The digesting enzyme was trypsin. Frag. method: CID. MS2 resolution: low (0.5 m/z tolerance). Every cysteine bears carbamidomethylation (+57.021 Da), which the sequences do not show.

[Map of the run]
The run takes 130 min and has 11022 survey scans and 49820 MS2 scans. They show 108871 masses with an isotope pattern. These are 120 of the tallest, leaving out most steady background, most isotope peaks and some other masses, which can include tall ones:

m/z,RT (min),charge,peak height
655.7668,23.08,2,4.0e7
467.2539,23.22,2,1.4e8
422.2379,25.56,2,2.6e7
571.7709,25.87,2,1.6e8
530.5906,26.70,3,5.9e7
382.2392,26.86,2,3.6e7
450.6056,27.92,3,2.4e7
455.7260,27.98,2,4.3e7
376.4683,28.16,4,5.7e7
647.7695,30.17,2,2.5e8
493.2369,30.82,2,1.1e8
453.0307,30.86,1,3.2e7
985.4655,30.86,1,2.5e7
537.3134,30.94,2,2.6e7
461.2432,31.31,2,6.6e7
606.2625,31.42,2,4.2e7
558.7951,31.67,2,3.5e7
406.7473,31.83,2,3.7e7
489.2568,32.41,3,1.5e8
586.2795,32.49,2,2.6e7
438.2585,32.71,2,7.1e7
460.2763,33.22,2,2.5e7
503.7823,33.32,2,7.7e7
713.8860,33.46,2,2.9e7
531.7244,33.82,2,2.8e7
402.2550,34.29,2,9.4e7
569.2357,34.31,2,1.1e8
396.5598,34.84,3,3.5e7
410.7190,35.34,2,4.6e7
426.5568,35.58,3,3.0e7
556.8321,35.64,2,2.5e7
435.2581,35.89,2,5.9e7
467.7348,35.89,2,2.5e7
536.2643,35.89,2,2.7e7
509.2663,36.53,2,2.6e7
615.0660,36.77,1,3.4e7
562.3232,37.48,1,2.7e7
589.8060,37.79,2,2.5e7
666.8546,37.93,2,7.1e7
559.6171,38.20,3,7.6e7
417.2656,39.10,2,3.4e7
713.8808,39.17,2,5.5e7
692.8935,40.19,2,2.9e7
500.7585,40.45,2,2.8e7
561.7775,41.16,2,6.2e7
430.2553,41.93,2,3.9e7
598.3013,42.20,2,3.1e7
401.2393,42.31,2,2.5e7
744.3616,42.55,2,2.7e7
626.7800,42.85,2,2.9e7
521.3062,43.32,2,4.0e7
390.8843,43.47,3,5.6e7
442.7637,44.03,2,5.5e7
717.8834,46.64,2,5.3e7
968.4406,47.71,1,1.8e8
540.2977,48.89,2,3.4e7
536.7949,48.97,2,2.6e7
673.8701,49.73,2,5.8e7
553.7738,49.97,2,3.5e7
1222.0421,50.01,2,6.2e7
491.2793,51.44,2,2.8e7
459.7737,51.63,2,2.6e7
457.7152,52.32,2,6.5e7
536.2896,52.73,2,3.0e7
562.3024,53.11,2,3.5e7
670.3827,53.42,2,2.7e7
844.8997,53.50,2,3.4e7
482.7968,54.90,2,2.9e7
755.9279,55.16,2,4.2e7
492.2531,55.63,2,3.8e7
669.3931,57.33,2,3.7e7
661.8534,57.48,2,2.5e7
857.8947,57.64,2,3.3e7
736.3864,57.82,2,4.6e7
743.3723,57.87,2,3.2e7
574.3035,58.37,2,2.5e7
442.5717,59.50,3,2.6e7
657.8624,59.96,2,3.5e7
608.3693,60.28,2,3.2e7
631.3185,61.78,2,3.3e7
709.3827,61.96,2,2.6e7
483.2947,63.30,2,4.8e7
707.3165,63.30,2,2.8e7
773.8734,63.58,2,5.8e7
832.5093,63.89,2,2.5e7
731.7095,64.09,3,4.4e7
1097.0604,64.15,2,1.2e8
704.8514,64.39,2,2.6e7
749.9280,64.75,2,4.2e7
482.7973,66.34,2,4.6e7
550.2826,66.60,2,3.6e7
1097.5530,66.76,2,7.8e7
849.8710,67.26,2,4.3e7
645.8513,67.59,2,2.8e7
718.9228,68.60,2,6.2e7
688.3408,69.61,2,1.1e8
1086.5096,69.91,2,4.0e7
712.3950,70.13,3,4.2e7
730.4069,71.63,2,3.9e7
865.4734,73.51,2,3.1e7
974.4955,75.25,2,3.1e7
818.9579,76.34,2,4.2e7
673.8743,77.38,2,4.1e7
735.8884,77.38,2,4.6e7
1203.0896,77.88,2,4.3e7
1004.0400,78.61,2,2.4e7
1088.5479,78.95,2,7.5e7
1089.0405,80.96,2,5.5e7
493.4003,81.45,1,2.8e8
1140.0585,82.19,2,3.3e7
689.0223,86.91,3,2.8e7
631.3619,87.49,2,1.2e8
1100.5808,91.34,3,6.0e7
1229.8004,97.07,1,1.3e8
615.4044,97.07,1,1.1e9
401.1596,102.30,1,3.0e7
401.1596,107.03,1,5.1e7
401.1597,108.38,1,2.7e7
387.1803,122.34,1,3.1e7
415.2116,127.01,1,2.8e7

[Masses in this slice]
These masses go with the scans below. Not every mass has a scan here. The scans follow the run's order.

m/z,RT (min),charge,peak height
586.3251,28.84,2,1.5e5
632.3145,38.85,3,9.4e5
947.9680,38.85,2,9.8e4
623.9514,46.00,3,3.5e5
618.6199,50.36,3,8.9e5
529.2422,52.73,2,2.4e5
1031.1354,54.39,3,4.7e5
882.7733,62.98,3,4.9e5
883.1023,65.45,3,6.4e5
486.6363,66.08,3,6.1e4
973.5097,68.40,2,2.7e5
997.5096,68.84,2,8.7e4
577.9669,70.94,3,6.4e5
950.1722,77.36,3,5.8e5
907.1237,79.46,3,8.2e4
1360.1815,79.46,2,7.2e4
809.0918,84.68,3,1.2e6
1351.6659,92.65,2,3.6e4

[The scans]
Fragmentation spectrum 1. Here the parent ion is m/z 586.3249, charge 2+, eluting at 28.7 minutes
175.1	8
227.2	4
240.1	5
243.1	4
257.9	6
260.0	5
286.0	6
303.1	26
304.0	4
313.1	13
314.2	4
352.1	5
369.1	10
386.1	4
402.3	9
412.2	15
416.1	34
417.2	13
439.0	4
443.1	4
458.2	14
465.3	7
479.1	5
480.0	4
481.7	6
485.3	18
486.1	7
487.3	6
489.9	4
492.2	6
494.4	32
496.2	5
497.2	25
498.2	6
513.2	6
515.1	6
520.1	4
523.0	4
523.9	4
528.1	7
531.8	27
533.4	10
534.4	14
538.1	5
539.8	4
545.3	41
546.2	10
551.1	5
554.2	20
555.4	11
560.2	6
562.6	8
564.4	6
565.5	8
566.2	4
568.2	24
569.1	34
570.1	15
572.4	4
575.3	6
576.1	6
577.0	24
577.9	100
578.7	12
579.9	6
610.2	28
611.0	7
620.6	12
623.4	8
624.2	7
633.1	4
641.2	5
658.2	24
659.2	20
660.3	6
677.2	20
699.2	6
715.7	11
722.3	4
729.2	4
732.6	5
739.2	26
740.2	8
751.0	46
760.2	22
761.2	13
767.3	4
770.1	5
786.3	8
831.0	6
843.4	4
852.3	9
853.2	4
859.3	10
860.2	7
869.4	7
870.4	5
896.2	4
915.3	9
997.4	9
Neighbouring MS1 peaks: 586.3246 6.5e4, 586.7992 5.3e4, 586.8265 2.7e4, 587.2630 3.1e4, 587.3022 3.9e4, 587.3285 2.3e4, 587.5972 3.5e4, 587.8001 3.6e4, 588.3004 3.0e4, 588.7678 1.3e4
Annotated peaks: 175.1 (y1), 303.1 (y2), 402.3 (y3), 760.2 (y6), 859.3 (y7), 494.4 (y8²⁺), 313.1 (b3), 412.2 (b4), 869.4 (b8), 997.4 (b9), 286.0 (y2-NH3), 496.2 (b5-NH3), 623.4 (b6-H2O), 852.3 (b8-NH3), 485.3 (y8-H2O²⁺ or a5), 761.2 (y6 M+1), 853.2 (b8-NH3 M+1), 860.2 (y7 M+1), 870.4 (b8 M+1)
Suggested sequence: ALQVTQEVQR
Chance of being right: 99%

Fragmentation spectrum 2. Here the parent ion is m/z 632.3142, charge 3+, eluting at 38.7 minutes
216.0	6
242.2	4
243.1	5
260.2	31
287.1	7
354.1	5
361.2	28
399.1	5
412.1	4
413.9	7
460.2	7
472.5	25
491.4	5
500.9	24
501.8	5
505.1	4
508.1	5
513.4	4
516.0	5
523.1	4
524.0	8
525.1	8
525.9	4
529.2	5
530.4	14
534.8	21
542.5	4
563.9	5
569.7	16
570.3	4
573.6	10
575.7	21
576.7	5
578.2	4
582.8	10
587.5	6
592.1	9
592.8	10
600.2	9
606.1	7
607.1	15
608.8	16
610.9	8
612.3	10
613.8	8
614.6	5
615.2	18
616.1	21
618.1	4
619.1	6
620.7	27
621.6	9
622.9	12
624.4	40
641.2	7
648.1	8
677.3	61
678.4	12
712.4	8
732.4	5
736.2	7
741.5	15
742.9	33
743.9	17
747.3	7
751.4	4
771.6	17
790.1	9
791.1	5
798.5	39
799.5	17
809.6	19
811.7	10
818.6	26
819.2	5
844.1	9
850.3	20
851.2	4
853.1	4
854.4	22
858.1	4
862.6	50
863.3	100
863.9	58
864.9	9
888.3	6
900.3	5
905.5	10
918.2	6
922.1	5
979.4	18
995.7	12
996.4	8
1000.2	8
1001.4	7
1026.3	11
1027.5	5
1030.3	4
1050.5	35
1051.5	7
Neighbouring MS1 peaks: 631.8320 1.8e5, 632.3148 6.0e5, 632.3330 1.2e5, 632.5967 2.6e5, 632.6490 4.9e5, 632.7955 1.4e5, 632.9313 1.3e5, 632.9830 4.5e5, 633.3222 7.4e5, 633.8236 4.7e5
Annotated peaks: 260.2 (y2), 472.5 (y4), 534.8 (y8²⁺), 592.8 (y9²⁺), 677.3 (y11²⁺), 741.5 (y12²⁺), 798.5 (y13²⁺), 863.3 (y14²⁺), 575.7 (y14³⁺), 608.8 (y15³⁺), 641.2 (b6), 818.6 (b14²⁺)
Suggested sequence: AVENQVADNYYRPDLK
Chance of being right: 98%

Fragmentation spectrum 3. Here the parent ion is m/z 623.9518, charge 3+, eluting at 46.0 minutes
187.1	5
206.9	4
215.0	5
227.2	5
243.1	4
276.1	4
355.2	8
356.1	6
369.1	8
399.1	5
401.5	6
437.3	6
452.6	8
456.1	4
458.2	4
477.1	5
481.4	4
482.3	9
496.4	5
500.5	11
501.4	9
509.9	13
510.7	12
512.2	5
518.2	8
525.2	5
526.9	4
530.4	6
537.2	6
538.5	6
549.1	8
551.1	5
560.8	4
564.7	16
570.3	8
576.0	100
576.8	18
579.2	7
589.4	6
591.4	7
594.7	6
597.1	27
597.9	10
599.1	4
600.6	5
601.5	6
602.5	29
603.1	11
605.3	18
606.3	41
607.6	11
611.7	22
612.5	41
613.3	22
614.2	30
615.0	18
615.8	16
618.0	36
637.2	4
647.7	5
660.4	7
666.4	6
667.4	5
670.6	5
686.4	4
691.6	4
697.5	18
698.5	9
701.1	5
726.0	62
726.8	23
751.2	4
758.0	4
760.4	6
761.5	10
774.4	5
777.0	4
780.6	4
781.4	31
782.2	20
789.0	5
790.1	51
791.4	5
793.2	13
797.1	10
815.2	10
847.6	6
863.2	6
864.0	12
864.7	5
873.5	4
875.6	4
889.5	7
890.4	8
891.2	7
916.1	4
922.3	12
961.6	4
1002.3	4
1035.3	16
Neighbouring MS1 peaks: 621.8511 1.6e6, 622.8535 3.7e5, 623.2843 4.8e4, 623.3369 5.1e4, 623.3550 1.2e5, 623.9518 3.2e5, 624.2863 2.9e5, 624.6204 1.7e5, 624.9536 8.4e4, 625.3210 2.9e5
Annotated peaks: 512.2 (y4), 760.4 (y6), 873.5 (y7), 697.5 (y11²⁺), 726.0 (y12²⁺), 790.1 (y13²⁺), 576.0 (y14³⁺), 605.3 (y15³⁺), 477.1 (b5), 637.2 (b6), 797.1 (b7)
Suggested sequence: GSM[+15.9949]QGCCSILFTLHSR
Chance of being right: 99%

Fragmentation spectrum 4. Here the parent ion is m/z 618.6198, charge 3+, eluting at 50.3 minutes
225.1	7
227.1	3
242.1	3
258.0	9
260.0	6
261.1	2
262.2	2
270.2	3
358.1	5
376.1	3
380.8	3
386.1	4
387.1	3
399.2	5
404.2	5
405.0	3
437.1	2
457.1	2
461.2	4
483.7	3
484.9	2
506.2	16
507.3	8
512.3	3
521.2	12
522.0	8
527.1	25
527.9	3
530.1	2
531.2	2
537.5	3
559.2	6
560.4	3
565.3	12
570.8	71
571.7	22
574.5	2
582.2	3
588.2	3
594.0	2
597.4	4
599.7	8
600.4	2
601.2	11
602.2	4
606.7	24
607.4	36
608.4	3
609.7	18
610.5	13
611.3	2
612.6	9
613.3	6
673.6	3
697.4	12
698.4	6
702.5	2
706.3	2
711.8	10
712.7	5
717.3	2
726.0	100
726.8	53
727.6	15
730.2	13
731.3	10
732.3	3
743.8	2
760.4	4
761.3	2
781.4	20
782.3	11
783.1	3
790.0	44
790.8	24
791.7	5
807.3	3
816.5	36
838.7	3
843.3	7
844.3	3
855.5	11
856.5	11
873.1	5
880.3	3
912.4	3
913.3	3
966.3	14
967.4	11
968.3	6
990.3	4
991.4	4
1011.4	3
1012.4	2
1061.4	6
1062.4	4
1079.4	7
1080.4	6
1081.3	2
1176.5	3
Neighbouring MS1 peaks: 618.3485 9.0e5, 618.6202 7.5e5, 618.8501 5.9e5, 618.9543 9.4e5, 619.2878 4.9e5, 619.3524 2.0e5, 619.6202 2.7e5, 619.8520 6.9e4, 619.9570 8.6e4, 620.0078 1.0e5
Relative to scan 3, this peptide measures about 16.00 Da lighter. The peaks in common include that scan's y4, y6, y11²⁺, y12²⁺ and y13²⁺. Shifted by that mass, divided by the ion's charge: that scan's b5 to 461.2, y14³⁺ to 570.8.
Annotated peaks: 399.2 (y3), 512.3 (y4), 613.3 (y5), 760.4 (y6), 697.4 (y11²⁺), 726.0 (y12²⁺), 790.0 (y13²⁺), 527.1 (y13³⁺), 570.8 (y14³⁺), 404.2 (b4), 461.2 (b5), 856.5 (y7-NH3), 258.0 (b3-H2O), 855.5 (y14²⁺ or y7-H2O), 761.3 (y6 M+1)
Suggested sequence: GSMQGCCSILFTLHSR
Chance of being right: 99%

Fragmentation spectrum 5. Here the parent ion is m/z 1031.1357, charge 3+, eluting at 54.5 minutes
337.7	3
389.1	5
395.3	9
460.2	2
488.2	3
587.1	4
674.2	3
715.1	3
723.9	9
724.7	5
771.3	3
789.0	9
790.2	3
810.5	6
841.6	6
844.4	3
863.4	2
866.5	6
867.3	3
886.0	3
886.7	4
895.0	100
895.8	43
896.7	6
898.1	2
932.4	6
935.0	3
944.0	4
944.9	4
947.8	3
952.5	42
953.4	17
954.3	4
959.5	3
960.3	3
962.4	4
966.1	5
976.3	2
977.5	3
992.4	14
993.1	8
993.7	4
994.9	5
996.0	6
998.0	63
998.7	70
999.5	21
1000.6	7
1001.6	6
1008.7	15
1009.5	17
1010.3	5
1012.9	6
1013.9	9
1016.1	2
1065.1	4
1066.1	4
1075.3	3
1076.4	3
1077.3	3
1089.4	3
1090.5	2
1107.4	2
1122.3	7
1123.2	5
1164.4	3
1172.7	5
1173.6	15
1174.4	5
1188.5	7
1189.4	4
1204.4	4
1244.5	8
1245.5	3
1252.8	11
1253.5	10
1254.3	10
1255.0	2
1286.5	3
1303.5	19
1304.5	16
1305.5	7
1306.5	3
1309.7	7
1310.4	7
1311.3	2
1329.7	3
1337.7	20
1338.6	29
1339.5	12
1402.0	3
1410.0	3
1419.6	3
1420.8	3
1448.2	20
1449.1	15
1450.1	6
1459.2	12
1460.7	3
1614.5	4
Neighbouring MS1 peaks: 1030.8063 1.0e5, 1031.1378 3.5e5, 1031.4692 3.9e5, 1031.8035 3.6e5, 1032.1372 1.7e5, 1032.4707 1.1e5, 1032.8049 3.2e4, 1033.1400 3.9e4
Annotated peaks: 395.3 (y6²⁺), 723.9 (y13²⁺), 866.5 (y16²⁺), 895.0 (y17²⁺), 952.5 (y18²⁺), 1252.8 (y23²⁺), 1309.7 (y24²⁺), 1338.6 (y25²⁺), 1419.6 (y26²⁺), 1448.2 (y27²⁺), 998.0 (y28³⁺), 962.4 (b9), 1188.5 (b11), 1303.5 (b12), 1459.2 (b28²⁺), 992.4 (y28-H2O³⁺), 1008.7 (b20-H2O²⁺ or y19²⁺), 1189.4 (b11 M+1), 1304.5 (b12 M+1)
Suggested sequence: VPGYGLCTNIIN[+0.9840]GGVECGGNGPDDRVEDR
Chance of being right: 95%

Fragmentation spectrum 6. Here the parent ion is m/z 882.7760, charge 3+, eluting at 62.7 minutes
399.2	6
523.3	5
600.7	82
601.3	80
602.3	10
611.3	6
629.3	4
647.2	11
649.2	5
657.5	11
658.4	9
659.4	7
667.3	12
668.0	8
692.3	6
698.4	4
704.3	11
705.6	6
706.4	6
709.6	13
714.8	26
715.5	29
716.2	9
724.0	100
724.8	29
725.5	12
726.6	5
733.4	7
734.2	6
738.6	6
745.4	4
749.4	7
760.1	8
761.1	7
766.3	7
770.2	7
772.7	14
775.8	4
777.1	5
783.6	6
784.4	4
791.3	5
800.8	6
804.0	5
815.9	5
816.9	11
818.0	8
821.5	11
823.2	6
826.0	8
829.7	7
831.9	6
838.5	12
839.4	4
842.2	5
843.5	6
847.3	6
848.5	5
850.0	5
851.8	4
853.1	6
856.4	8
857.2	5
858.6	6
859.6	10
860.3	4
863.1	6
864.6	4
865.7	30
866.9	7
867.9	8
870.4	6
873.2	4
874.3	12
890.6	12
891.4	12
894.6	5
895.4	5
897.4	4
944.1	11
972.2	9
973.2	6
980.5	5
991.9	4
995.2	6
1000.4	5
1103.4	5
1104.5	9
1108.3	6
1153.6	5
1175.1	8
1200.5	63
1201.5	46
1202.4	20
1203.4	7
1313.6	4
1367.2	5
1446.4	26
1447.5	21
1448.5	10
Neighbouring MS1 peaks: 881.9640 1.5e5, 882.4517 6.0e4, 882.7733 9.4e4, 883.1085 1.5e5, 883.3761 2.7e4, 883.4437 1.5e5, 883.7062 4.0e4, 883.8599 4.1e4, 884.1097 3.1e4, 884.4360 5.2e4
Annotated peaks: 647.2 (y6), 760.1 (y7), 859.6 (y8), 1103.4 (y10), 1200.5 (y11), 600.7 (y11²⁺), 1313.6 (y12), 657.5 (y12²⁺), 399.2 (b3), 667.3 (b11²⁺), 1446.4 (b12), 724.0 (b12²⁺), 772.7 (b13²⁺), 944.1 (b16²⁺), 1000.4 (b17²⁺), 714.8 (b12-H2O²⁺), 1201.5 (y11 M+1), 1447.5 (b12 M+1)
Suggested sequence: LREEPNTSDQYLPPFVIVDDNGK
Chance of being right: 90%

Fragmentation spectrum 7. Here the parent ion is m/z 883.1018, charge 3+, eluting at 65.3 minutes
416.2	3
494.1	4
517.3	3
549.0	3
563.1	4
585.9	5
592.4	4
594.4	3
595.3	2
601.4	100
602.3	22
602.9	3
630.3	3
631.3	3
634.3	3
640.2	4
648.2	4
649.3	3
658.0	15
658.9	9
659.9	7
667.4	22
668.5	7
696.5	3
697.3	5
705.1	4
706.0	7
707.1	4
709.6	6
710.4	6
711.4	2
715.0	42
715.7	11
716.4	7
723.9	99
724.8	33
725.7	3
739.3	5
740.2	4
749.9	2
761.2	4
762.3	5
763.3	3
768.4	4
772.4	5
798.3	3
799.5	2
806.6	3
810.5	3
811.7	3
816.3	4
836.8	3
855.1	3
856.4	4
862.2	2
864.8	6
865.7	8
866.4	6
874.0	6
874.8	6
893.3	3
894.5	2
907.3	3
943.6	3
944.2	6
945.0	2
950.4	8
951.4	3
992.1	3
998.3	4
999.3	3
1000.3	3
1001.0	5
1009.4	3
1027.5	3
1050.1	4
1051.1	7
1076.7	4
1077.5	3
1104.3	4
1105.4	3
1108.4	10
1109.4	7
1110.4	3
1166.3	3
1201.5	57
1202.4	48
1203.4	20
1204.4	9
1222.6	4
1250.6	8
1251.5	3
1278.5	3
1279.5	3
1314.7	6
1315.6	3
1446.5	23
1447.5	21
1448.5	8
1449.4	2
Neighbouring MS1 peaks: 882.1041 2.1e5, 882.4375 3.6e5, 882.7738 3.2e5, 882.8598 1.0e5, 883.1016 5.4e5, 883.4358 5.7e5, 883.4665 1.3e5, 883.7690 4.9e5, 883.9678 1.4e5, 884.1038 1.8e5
Against scan 6, the neutral mass is about 0.98 Da heavier. Shared peaks include scan 6's b11²⁺, b12 and b12²⁺.
Annotated peaks: 648.2 (y6), 1201.5 (y11), 601.4 (y11²⁺), 1314.7 (y12), 658.0 (y12²⁺), 667.4 (b11²⁺), 1446.5 (b12), 723.9 (b12²⁺), 715.0 (b12-H2O²⁺), 1202.4 (y11 M+1), 1447.5 (b12 M+1)
Suggested sequence: LREEPNTSDQYLPPFVIVDDN[+0.9840]GK
Chance of being right: 90%

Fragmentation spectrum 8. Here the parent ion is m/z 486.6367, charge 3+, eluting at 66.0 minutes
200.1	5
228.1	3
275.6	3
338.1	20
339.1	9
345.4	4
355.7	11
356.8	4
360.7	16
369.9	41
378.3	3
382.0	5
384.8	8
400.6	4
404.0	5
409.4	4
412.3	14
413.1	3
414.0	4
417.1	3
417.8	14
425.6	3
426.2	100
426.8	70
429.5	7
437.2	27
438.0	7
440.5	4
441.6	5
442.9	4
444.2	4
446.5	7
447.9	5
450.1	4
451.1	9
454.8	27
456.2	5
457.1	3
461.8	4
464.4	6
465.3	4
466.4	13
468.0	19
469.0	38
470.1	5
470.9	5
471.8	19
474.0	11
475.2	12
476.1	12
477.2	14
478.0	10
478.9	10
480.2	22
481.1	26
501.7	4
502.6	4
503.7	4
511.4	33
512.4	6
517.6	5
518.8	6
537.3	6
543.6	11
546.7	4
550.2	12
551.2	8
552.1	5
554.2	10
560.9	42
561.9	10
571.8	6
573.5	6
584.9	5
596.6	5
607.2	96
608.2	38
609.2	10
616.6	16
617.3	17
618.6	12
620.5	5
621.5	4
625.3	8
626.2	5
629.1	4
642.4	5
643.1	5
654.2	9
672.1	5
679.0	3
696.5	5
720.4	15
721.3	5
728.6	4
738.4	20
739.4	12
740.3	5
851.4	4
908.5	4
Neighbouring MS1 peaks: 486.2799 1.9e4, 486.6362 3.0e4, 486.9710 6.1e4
Annotated peaks: 338.1 (y2), 437.2 (y3), 550.2 (y4), 607.2 (y5), 720.4 (y6), 625.3 (b5), 738.4 (b6), 369.9 (b6²⁺), 426.2 (b7²⁺), 908.5 (b8), 454.8 (b8²⁺), 511.4 (b9²⁺), 560.9 (b10²⁺), 360.7 (y6²⁺ or b6-H2O²⁺), 438.0 (y3 M+1), 608.2 (y5 M+1), 739.4 (b6 M+1)
Suggested sequence: RQLLNILGIVYR
Chance of being right: 80%
Other contenders: RQLLNILGVIYR, 20%

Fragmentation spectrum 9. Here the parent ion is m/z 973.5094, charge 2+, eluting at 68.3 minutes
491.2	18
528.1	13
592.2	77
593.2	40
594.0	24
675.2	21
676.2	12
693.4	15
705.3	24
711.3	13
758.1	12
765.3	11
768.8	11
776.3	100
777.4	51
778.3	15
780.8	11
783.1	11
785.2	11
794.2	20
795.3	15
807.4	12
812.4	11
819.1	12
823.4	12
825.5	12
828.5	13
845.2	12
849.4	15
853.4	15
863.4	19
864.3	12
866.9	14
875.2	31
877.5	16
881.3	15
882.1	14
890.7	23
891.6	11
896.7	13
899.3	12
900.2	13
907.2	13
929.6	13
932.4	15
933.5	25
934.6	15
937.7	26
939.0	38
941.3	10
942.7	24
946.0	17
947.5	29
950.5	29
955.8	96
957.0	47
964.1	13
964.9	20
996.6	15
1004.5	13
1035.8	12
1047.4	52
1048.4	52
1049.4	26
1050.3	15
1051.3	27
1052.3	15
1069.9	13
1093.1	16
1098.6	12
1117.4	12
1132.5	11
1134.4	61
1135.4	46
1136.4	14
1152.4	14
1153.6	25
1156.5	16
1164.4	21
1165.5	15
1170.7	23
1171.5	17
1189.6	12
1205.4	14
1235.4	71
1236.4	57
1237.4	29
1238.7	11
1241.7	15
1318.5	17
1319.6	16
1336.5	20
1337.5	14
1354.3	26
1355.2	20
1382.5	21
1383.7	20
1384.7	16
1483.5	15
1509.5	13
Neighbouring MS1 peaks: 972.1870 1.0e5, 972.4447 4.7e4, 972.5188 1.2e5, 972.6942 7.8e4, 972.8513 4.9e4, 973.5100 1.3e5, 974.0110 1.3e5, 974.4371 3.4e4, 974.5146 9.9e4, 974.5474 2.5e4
Annotated peaks: 491.2 (y5), 592.2 (y6), 705.3 (y7), 776.3 (y8), 875.2 (y9), 932.4 (y10), 1047.4 (y11), 1134.4 (y12), 1235.4 (y13), 1382.5 (y14), 1483.5 (y15), 849.4 (y17²⁺), 711.3 (b6), 899.3 (b8), 794.2 (b7-H2O), 881.3 (b8-H2O), 1152.4 (b11-H2O), 593.2 (y6 M+1), 777.4 (y8 M+1), 1135.4 (y12 M+1), 1236.4 (y13 M+1), 1383.7 (y14 M+1)
Suggested sequence: FTLTTFTSN[+0.9840]GVAITSTGVK
Chance of being right: 95%

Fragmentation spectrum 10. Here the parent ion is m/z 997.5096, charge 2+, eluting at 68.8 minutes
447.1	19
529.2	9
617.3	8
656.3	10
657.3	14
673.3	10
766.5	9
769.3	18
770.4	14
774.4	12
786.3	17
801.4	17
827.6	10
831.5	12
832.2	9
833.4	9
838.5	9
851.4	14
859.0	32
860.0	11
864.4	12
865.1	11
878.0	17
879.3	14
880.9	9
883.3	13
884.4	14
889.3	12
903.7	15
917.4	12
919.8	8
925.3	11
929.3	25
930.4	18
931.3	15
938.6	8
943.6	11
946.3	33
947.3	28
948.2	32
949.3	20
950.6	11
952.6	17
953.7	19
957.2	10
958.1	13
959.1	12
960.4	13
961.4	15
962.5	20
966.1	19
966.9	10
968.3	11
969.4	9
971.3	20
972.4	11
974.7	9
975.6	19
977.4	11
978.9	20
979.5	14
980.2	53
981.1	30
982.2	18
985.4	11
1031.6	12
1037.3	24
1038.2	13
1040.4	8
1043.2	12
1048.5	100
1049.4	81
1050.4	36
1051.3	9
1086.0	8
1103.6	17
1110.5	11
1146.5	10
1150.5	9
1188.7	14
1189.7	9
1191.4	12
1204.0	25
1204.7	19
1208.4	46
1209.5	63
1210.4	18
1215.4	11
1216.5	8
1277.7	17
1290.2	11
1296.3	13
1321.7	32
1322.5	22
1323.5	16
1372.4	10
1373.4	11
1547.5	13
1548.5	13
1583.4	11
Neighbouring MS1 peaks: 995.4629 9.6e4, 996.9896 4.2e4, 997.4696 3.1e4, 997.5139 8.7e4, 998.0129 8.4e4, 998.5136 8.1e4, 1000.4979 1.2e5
Annotated peaks: 447.1 (y5), 617.3 (y7), 1048.5 (y11), 1208.4 (y12), 1321.7 (y13), 948.2 (y18²⁺), 673.3 (b6), 786.3 (b7), 946.3 (b8), 529.2 (y6-NH3), 656.3 (b6-NH3), 769.3 (b7-NH3), 929.3 (b8-NH3), 930.4 (b8-NH3 M+1), 1049.4 (y11 M+1), 1322.5 (y13 M+1)
Suggested sequence: VQIANFLCPGNYAVSGGVK
Chance of being right: 99%

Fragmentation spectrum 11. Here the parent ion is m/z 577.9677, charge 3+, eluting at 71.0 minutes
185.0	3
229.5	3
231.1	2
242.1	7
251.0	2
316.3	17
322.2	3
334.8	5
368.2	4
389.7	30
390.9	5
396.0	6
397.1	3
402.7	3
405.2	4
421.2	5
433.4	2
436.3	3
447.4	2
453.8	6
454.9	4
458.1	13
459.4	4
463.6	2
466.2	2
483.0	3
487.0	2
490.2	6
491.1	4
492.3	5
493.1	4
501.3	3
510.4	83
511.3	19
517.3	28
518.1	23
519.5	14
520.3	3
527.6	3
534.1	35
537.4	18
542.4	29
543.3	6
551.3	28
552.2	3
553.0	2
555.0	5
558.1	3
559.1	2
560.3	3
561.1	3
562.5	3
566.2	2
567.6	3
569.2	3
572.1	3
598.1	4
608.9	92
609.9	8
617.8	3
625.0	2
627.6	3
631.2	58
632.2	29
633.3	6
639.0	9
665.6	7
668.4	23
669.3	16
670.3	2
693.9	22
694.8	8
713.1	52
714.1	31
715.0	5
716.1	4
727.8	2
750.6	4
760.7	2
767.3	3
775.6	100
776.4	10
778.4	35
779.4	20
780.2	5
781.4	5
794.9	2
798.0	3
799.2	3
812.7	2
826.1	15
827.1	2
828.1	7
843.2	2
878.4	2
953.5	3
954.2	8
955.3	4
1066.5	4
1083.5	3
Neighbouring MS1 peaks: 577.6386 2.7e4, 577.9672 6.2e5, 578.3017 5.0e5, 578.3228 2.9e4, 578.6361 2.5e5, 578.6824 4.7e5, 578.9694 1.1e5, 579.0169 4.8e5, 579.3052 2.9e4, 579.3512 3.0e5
Annotated peaks: 421.2 (y3), 534.1 (y4), 631.2 (y5), 316.3 (y5²⁺), 778.4 (y6), 389.7 (y6²⁺), 453.8 (y7²⁺), 510.4 (y8²⁺), 396.0 (b3), 483.0 (b4), 598.1 (b5), 713.1 (b6), 826.1 (b7), 954.2 (b8), 551.3 (b9²⁺), 517.3 (y4-NH3), 632.2 (y5 M+1), 714.1 (b6 M+1), 827.1 (b7 M+1), 955.3 (b8 M+1)
Suggested sequence: [-17.0265]-QFHSDDIKFPLVFR
Chance of being right: 99%

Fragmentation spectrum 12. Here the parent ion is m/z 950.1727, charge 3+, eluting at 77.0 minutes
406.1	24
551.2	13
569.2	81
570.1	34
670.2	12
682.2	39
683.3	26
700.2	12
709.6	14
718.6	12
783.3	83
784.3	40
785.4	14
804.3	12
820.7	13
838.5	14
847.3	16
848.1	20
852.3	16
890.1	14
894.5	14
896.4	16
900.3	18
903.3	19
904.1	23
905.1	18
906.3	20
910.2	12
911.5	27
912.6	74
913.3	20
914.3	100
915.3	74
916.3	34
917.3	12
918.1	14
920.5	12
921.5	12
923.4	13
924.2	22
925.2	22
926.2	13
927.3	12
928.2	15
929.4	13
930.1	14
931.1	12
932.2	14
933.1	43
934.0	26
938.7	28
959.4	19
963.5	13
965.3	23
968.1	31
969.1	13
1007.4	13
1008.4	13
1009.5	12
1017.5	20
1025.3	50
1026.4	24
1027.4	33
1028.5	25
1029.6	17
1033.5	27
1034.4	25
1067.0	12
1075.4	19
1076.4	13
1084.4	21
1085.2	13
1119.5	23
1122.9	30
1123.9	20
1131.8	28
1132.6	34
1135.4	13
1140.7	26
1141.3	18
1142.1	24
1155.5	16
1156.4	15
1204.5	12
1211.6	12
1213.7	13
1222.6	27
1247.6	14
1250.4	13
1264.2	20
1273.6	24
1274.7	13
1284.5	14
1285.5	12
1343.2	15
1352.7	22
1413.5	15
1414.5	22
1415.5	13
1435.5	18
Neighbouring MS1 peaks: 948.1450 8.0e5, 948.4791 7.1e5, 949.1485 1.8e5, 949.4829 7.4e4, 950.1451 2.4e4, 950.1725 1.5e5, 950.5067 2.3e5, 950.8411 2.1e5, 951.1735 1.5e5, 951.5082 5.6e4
Annotated peaks: 406.1 (y4), 569.2 (y5), 682.2 (y6), 783.3 (y7), 914.3 (y8), 1027.4 (y9), 1155.5 (y10), 1284.5 (y11), 1413.5 (y12), 912.6 (y16²⁺), 1025.3 (b9), 718.6 (b13²⁺), 847.3 (b15²⁺), 911.5 (b16²⁺), 968.1 (b17²⁺), 1033.5 (b18²⁺), 1140.7 (b20²⁺), 1007.4 (b9-H2O), 896.4 (y8-H2O or a8), 570.1 (y5 M+1), 784.3 (y7 M+1), 915.3 (y8 M+1), 1026.4 (b9 M+1), 1028.5 (y9 M+1), 1156.4 (y10 M+1), 1285.5 (y11 M+1)
Suggested sequence: ELLKQPQSTPLTVEEQIMTIYTGTK
Chance of being right: 99%

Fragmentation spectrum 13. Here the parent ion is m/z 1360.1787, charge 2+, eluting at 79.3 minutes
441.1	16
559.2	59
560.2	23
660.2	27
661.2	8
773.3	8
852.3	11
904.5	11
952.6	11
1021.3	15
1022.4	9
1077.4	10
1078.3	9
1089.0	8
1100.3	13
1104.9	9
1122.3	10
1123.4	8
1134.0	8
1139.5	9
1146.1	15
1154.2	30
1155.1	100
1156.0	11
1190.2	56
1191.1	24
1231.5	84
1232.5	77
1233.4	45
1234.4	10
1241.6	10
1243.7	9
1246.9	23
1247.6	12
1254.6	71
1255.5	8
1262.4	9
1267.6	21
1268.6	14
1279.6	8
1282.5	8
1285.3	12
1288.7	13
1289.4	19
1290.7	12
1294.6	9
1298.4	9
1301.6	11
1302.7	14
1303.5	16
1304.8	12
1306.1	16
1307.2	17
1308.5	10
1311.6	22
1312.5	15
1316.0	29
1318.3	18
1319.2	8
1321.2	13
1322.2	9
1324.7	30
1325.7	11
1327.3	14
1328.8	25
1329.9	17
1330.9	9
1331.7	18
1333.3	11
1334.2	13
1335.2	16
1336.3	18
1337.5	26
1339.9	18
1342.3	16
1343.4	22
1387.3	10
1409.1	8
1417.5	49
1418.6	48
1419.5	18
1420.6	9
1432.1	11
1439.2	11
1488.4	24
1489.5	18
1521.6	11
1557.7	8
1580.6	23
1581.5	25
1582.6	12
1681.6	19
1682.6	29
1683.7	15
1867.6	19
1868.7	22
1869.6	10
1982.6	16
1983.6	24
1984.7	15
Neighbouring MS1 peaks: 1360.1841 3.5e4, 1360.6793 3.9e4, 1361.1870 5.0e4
Annotated peaks: 559.2 (y5), 660.2 (y6), 773.3 (y7), 904.5 (y8), 1231.5 (y11), 1417.5 (y13), 1580.6 (y14), 1681.6 (y15), 1190.2 (y21²⁺), 852.3 (b8), 1139.5 (b10), 1488.4 (b13), 1021.3 (b9-NH3), 1122.3 (b10-NH3), 560.2 (y5 M+1), 661.2 (y6 M+1), 1022.4 (b9-NH3 M+1), 1123.4 (b10-NH3 M+1), 1232.5 (y11 M+1), 1418.6 (y13 M+1), 1489.5 (b13 M+1), 1581.5 (y14 M+1)
Suggested sequence: QVLAPEVDWTYGEPTEMLTPITTK
Chance of being right: 99%

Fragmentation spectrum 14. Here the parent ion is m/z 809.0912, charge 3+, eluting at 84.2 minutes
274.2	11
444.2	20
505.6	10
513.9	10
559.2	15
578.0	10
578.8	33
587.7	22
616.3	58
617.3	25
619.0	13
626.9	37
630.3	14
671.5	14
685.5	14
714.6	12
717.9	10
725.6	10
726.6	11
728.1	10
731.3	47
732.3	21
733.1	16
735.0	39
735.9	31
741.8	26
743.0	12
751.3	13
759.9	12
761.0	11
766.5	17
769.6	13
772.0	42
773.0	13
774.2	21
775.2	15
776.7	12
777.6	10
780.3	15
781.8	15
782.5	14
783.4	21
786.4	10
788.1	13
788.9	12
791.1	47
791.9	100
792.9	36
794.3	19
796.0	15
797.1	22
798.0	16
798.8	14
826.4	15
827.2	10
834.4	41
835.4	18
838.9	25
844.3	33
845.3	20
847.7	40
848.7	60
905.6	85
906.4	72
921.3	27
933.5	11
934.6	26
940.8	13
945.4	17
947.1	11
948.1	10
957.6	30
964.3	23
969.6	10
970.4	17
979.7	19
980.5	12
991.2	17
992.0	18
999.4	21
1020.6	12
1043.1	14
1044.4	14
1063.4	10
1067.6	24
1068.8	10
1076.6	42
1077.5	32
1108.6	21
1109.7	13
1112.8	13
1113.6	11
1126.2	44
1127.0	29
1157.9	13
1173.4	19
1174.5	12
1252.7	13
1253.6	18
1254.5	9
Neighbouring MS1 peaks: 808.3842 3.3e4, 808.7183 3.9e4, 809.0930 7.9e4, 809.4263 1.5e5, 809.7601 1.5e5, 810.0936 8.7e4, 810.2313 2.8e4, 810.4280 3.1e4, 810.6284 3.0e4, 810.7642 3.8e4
Annotated peaks: 274.2 (y2), 444.2 (y4), 559.2 (y5), 616.3 (y6), 731.3 (y7), 844.3 (y8), 957.6 (y9), 578.8 (y11²⁺), 1252.7 (y12), 626.9 (y12²⁺), 513.9 (b8²⁺), 1173.4 (b9), 685.5 (b11²⁺), 735.0 (b12²⁺), 791.9 (b13²⁺), 847.7 (b14²⁺), 905.6 (b15²⁺), 1076.6 (b19²⁺), 1126.2 (b20²⁺), 617.3 (y6 M+1), 732.3 (y7 M+1), 845.3 (y8 M+1), 1174.5 (b9 M+1)
Suggested sequence: RM[+15.9949]PTFFETFPVVLIDGDGIVR
Chance of being right: 99%

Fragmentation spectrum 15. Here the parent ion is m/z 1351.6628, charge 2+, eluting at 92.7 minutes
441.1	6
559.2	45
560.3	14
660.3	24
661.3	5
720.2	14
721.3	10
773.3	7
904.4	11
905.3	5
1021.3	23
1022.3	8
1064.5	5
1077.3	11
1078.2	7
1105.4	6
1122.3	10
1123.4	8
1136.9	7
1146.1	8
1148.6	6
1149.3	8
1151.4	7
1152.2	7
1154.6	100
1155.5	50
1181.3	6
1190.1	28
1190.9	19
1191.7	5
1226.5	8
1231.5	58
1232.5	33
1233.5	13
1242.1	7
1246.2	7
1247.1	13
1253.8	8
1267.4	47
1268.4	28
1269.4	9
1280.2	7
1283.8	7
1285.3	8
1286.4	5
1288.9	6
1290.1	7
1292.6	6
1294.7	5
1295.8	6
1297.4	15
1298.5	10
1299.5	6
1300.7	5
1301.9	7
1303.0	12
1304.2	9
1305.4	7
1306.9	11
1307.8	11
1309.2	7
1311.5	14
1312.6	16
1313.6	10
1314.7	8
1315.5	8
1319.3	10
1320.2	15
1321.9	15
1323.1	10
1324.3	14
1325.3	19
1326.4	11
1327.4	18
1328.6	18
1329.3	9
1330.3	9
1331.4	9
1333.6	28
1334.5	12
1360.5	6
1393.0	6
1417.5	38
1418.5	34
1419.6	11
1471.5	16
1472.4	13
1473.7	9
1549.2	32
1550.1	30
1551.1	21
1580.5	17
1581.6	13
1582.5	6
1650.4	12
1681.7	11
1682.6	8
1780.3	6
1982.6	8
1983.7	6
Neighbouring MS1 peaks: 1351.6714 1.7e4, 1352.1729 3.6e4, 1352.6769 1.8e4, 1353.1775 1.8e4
Compared with scan 13, the neutral mass is about 17.03 Da lighter. Recurring here: scan 13's y6, y7, y8, y11, y13, y14, y15 and y21²⁺. Moved by the same mass: that scan's b10 to 1122.3, b13 to 1471.5.
Annotated peaks: 559.2 (y5), 660.3 (y6), 773.3 (y7), 904.4 (y8), 1231.5 (y11), 1360.5 (y12), 1417.5 (y13), 1580.5 (y14), 1681.7 (y15), 1154.6 (y20²⁺), 1190.1 (y21²⁺), 720.2 (b7), 1021.3 (b9), 1122.3 (b10), 1285.3 (b11), 1471.5 (b13), 1105.4 (b10-NH3), 1267.4 (b11-H2O), 560.3 (y5 M+1), 661.3 (y6 M+1), 905.3 (y8 M+1), 1022.3 (b9 M+1), 1123.4 (b10 M+1), 1232.5 (y11 M+1), 1286.4 (b11 M+1), 1418.5 (y13 M+1), 1472.4 (b13 M+1), 1581.6 (y14 M+1), 1682.6 (y15 M+1)
Suggested sequence: [-17.0265]-QVLAPEVDWTYGEPTEMLTPITTK
Chance of being right: 99%

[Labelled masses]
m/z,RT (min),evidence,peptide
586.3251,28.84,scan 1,ALQVTQEVQR
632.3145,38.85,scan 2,AVENQVADNYYRPDLK
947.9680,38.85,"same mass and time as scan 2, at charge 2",AVENQVADNYYRPDLK
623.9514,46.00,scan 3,GSM[+15.9949]QGCCSILFTLHSR
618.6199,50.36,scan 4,GSMQGCCSILFTLHSR
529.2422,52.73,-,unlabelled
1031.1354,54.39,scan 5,VPGYGLCTNIIN[+0.9840]GGVECGGNGPDDRVEDR
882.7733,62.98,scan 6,LREEPNTSDQYLPPFVIVDDNGK
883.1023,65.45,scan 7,LREEPNTSDQYLPPFVIVDDN[+0.9840]GK
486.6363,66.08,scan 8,RQLLNILGIVYR (uncertain)
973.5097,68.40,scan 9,FTLTTFTSN[+0.9840]GVAITSTGVK
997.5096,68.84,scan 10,VQIANFLCPGNYAVSGGVK
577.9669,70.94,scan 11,[-17.0265]-QFHSDDIKFPLVFR
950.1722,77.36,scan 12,ELLKQPQSTPLTVEEQIMTIYTGTK
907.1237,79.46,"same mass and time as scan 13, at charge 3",QVLAPEVDWTYGEPTEMLTPITTK
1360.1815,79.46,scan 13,QVLAPEVDWTYGEPTEMLTPITTK
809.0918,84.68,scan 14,RM[+15.9949]PTFFETFPVVLIDGDGIVR
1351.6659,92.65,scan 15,[-17.0265]-QVLAPEVDWTYGEPTEMLTPITTK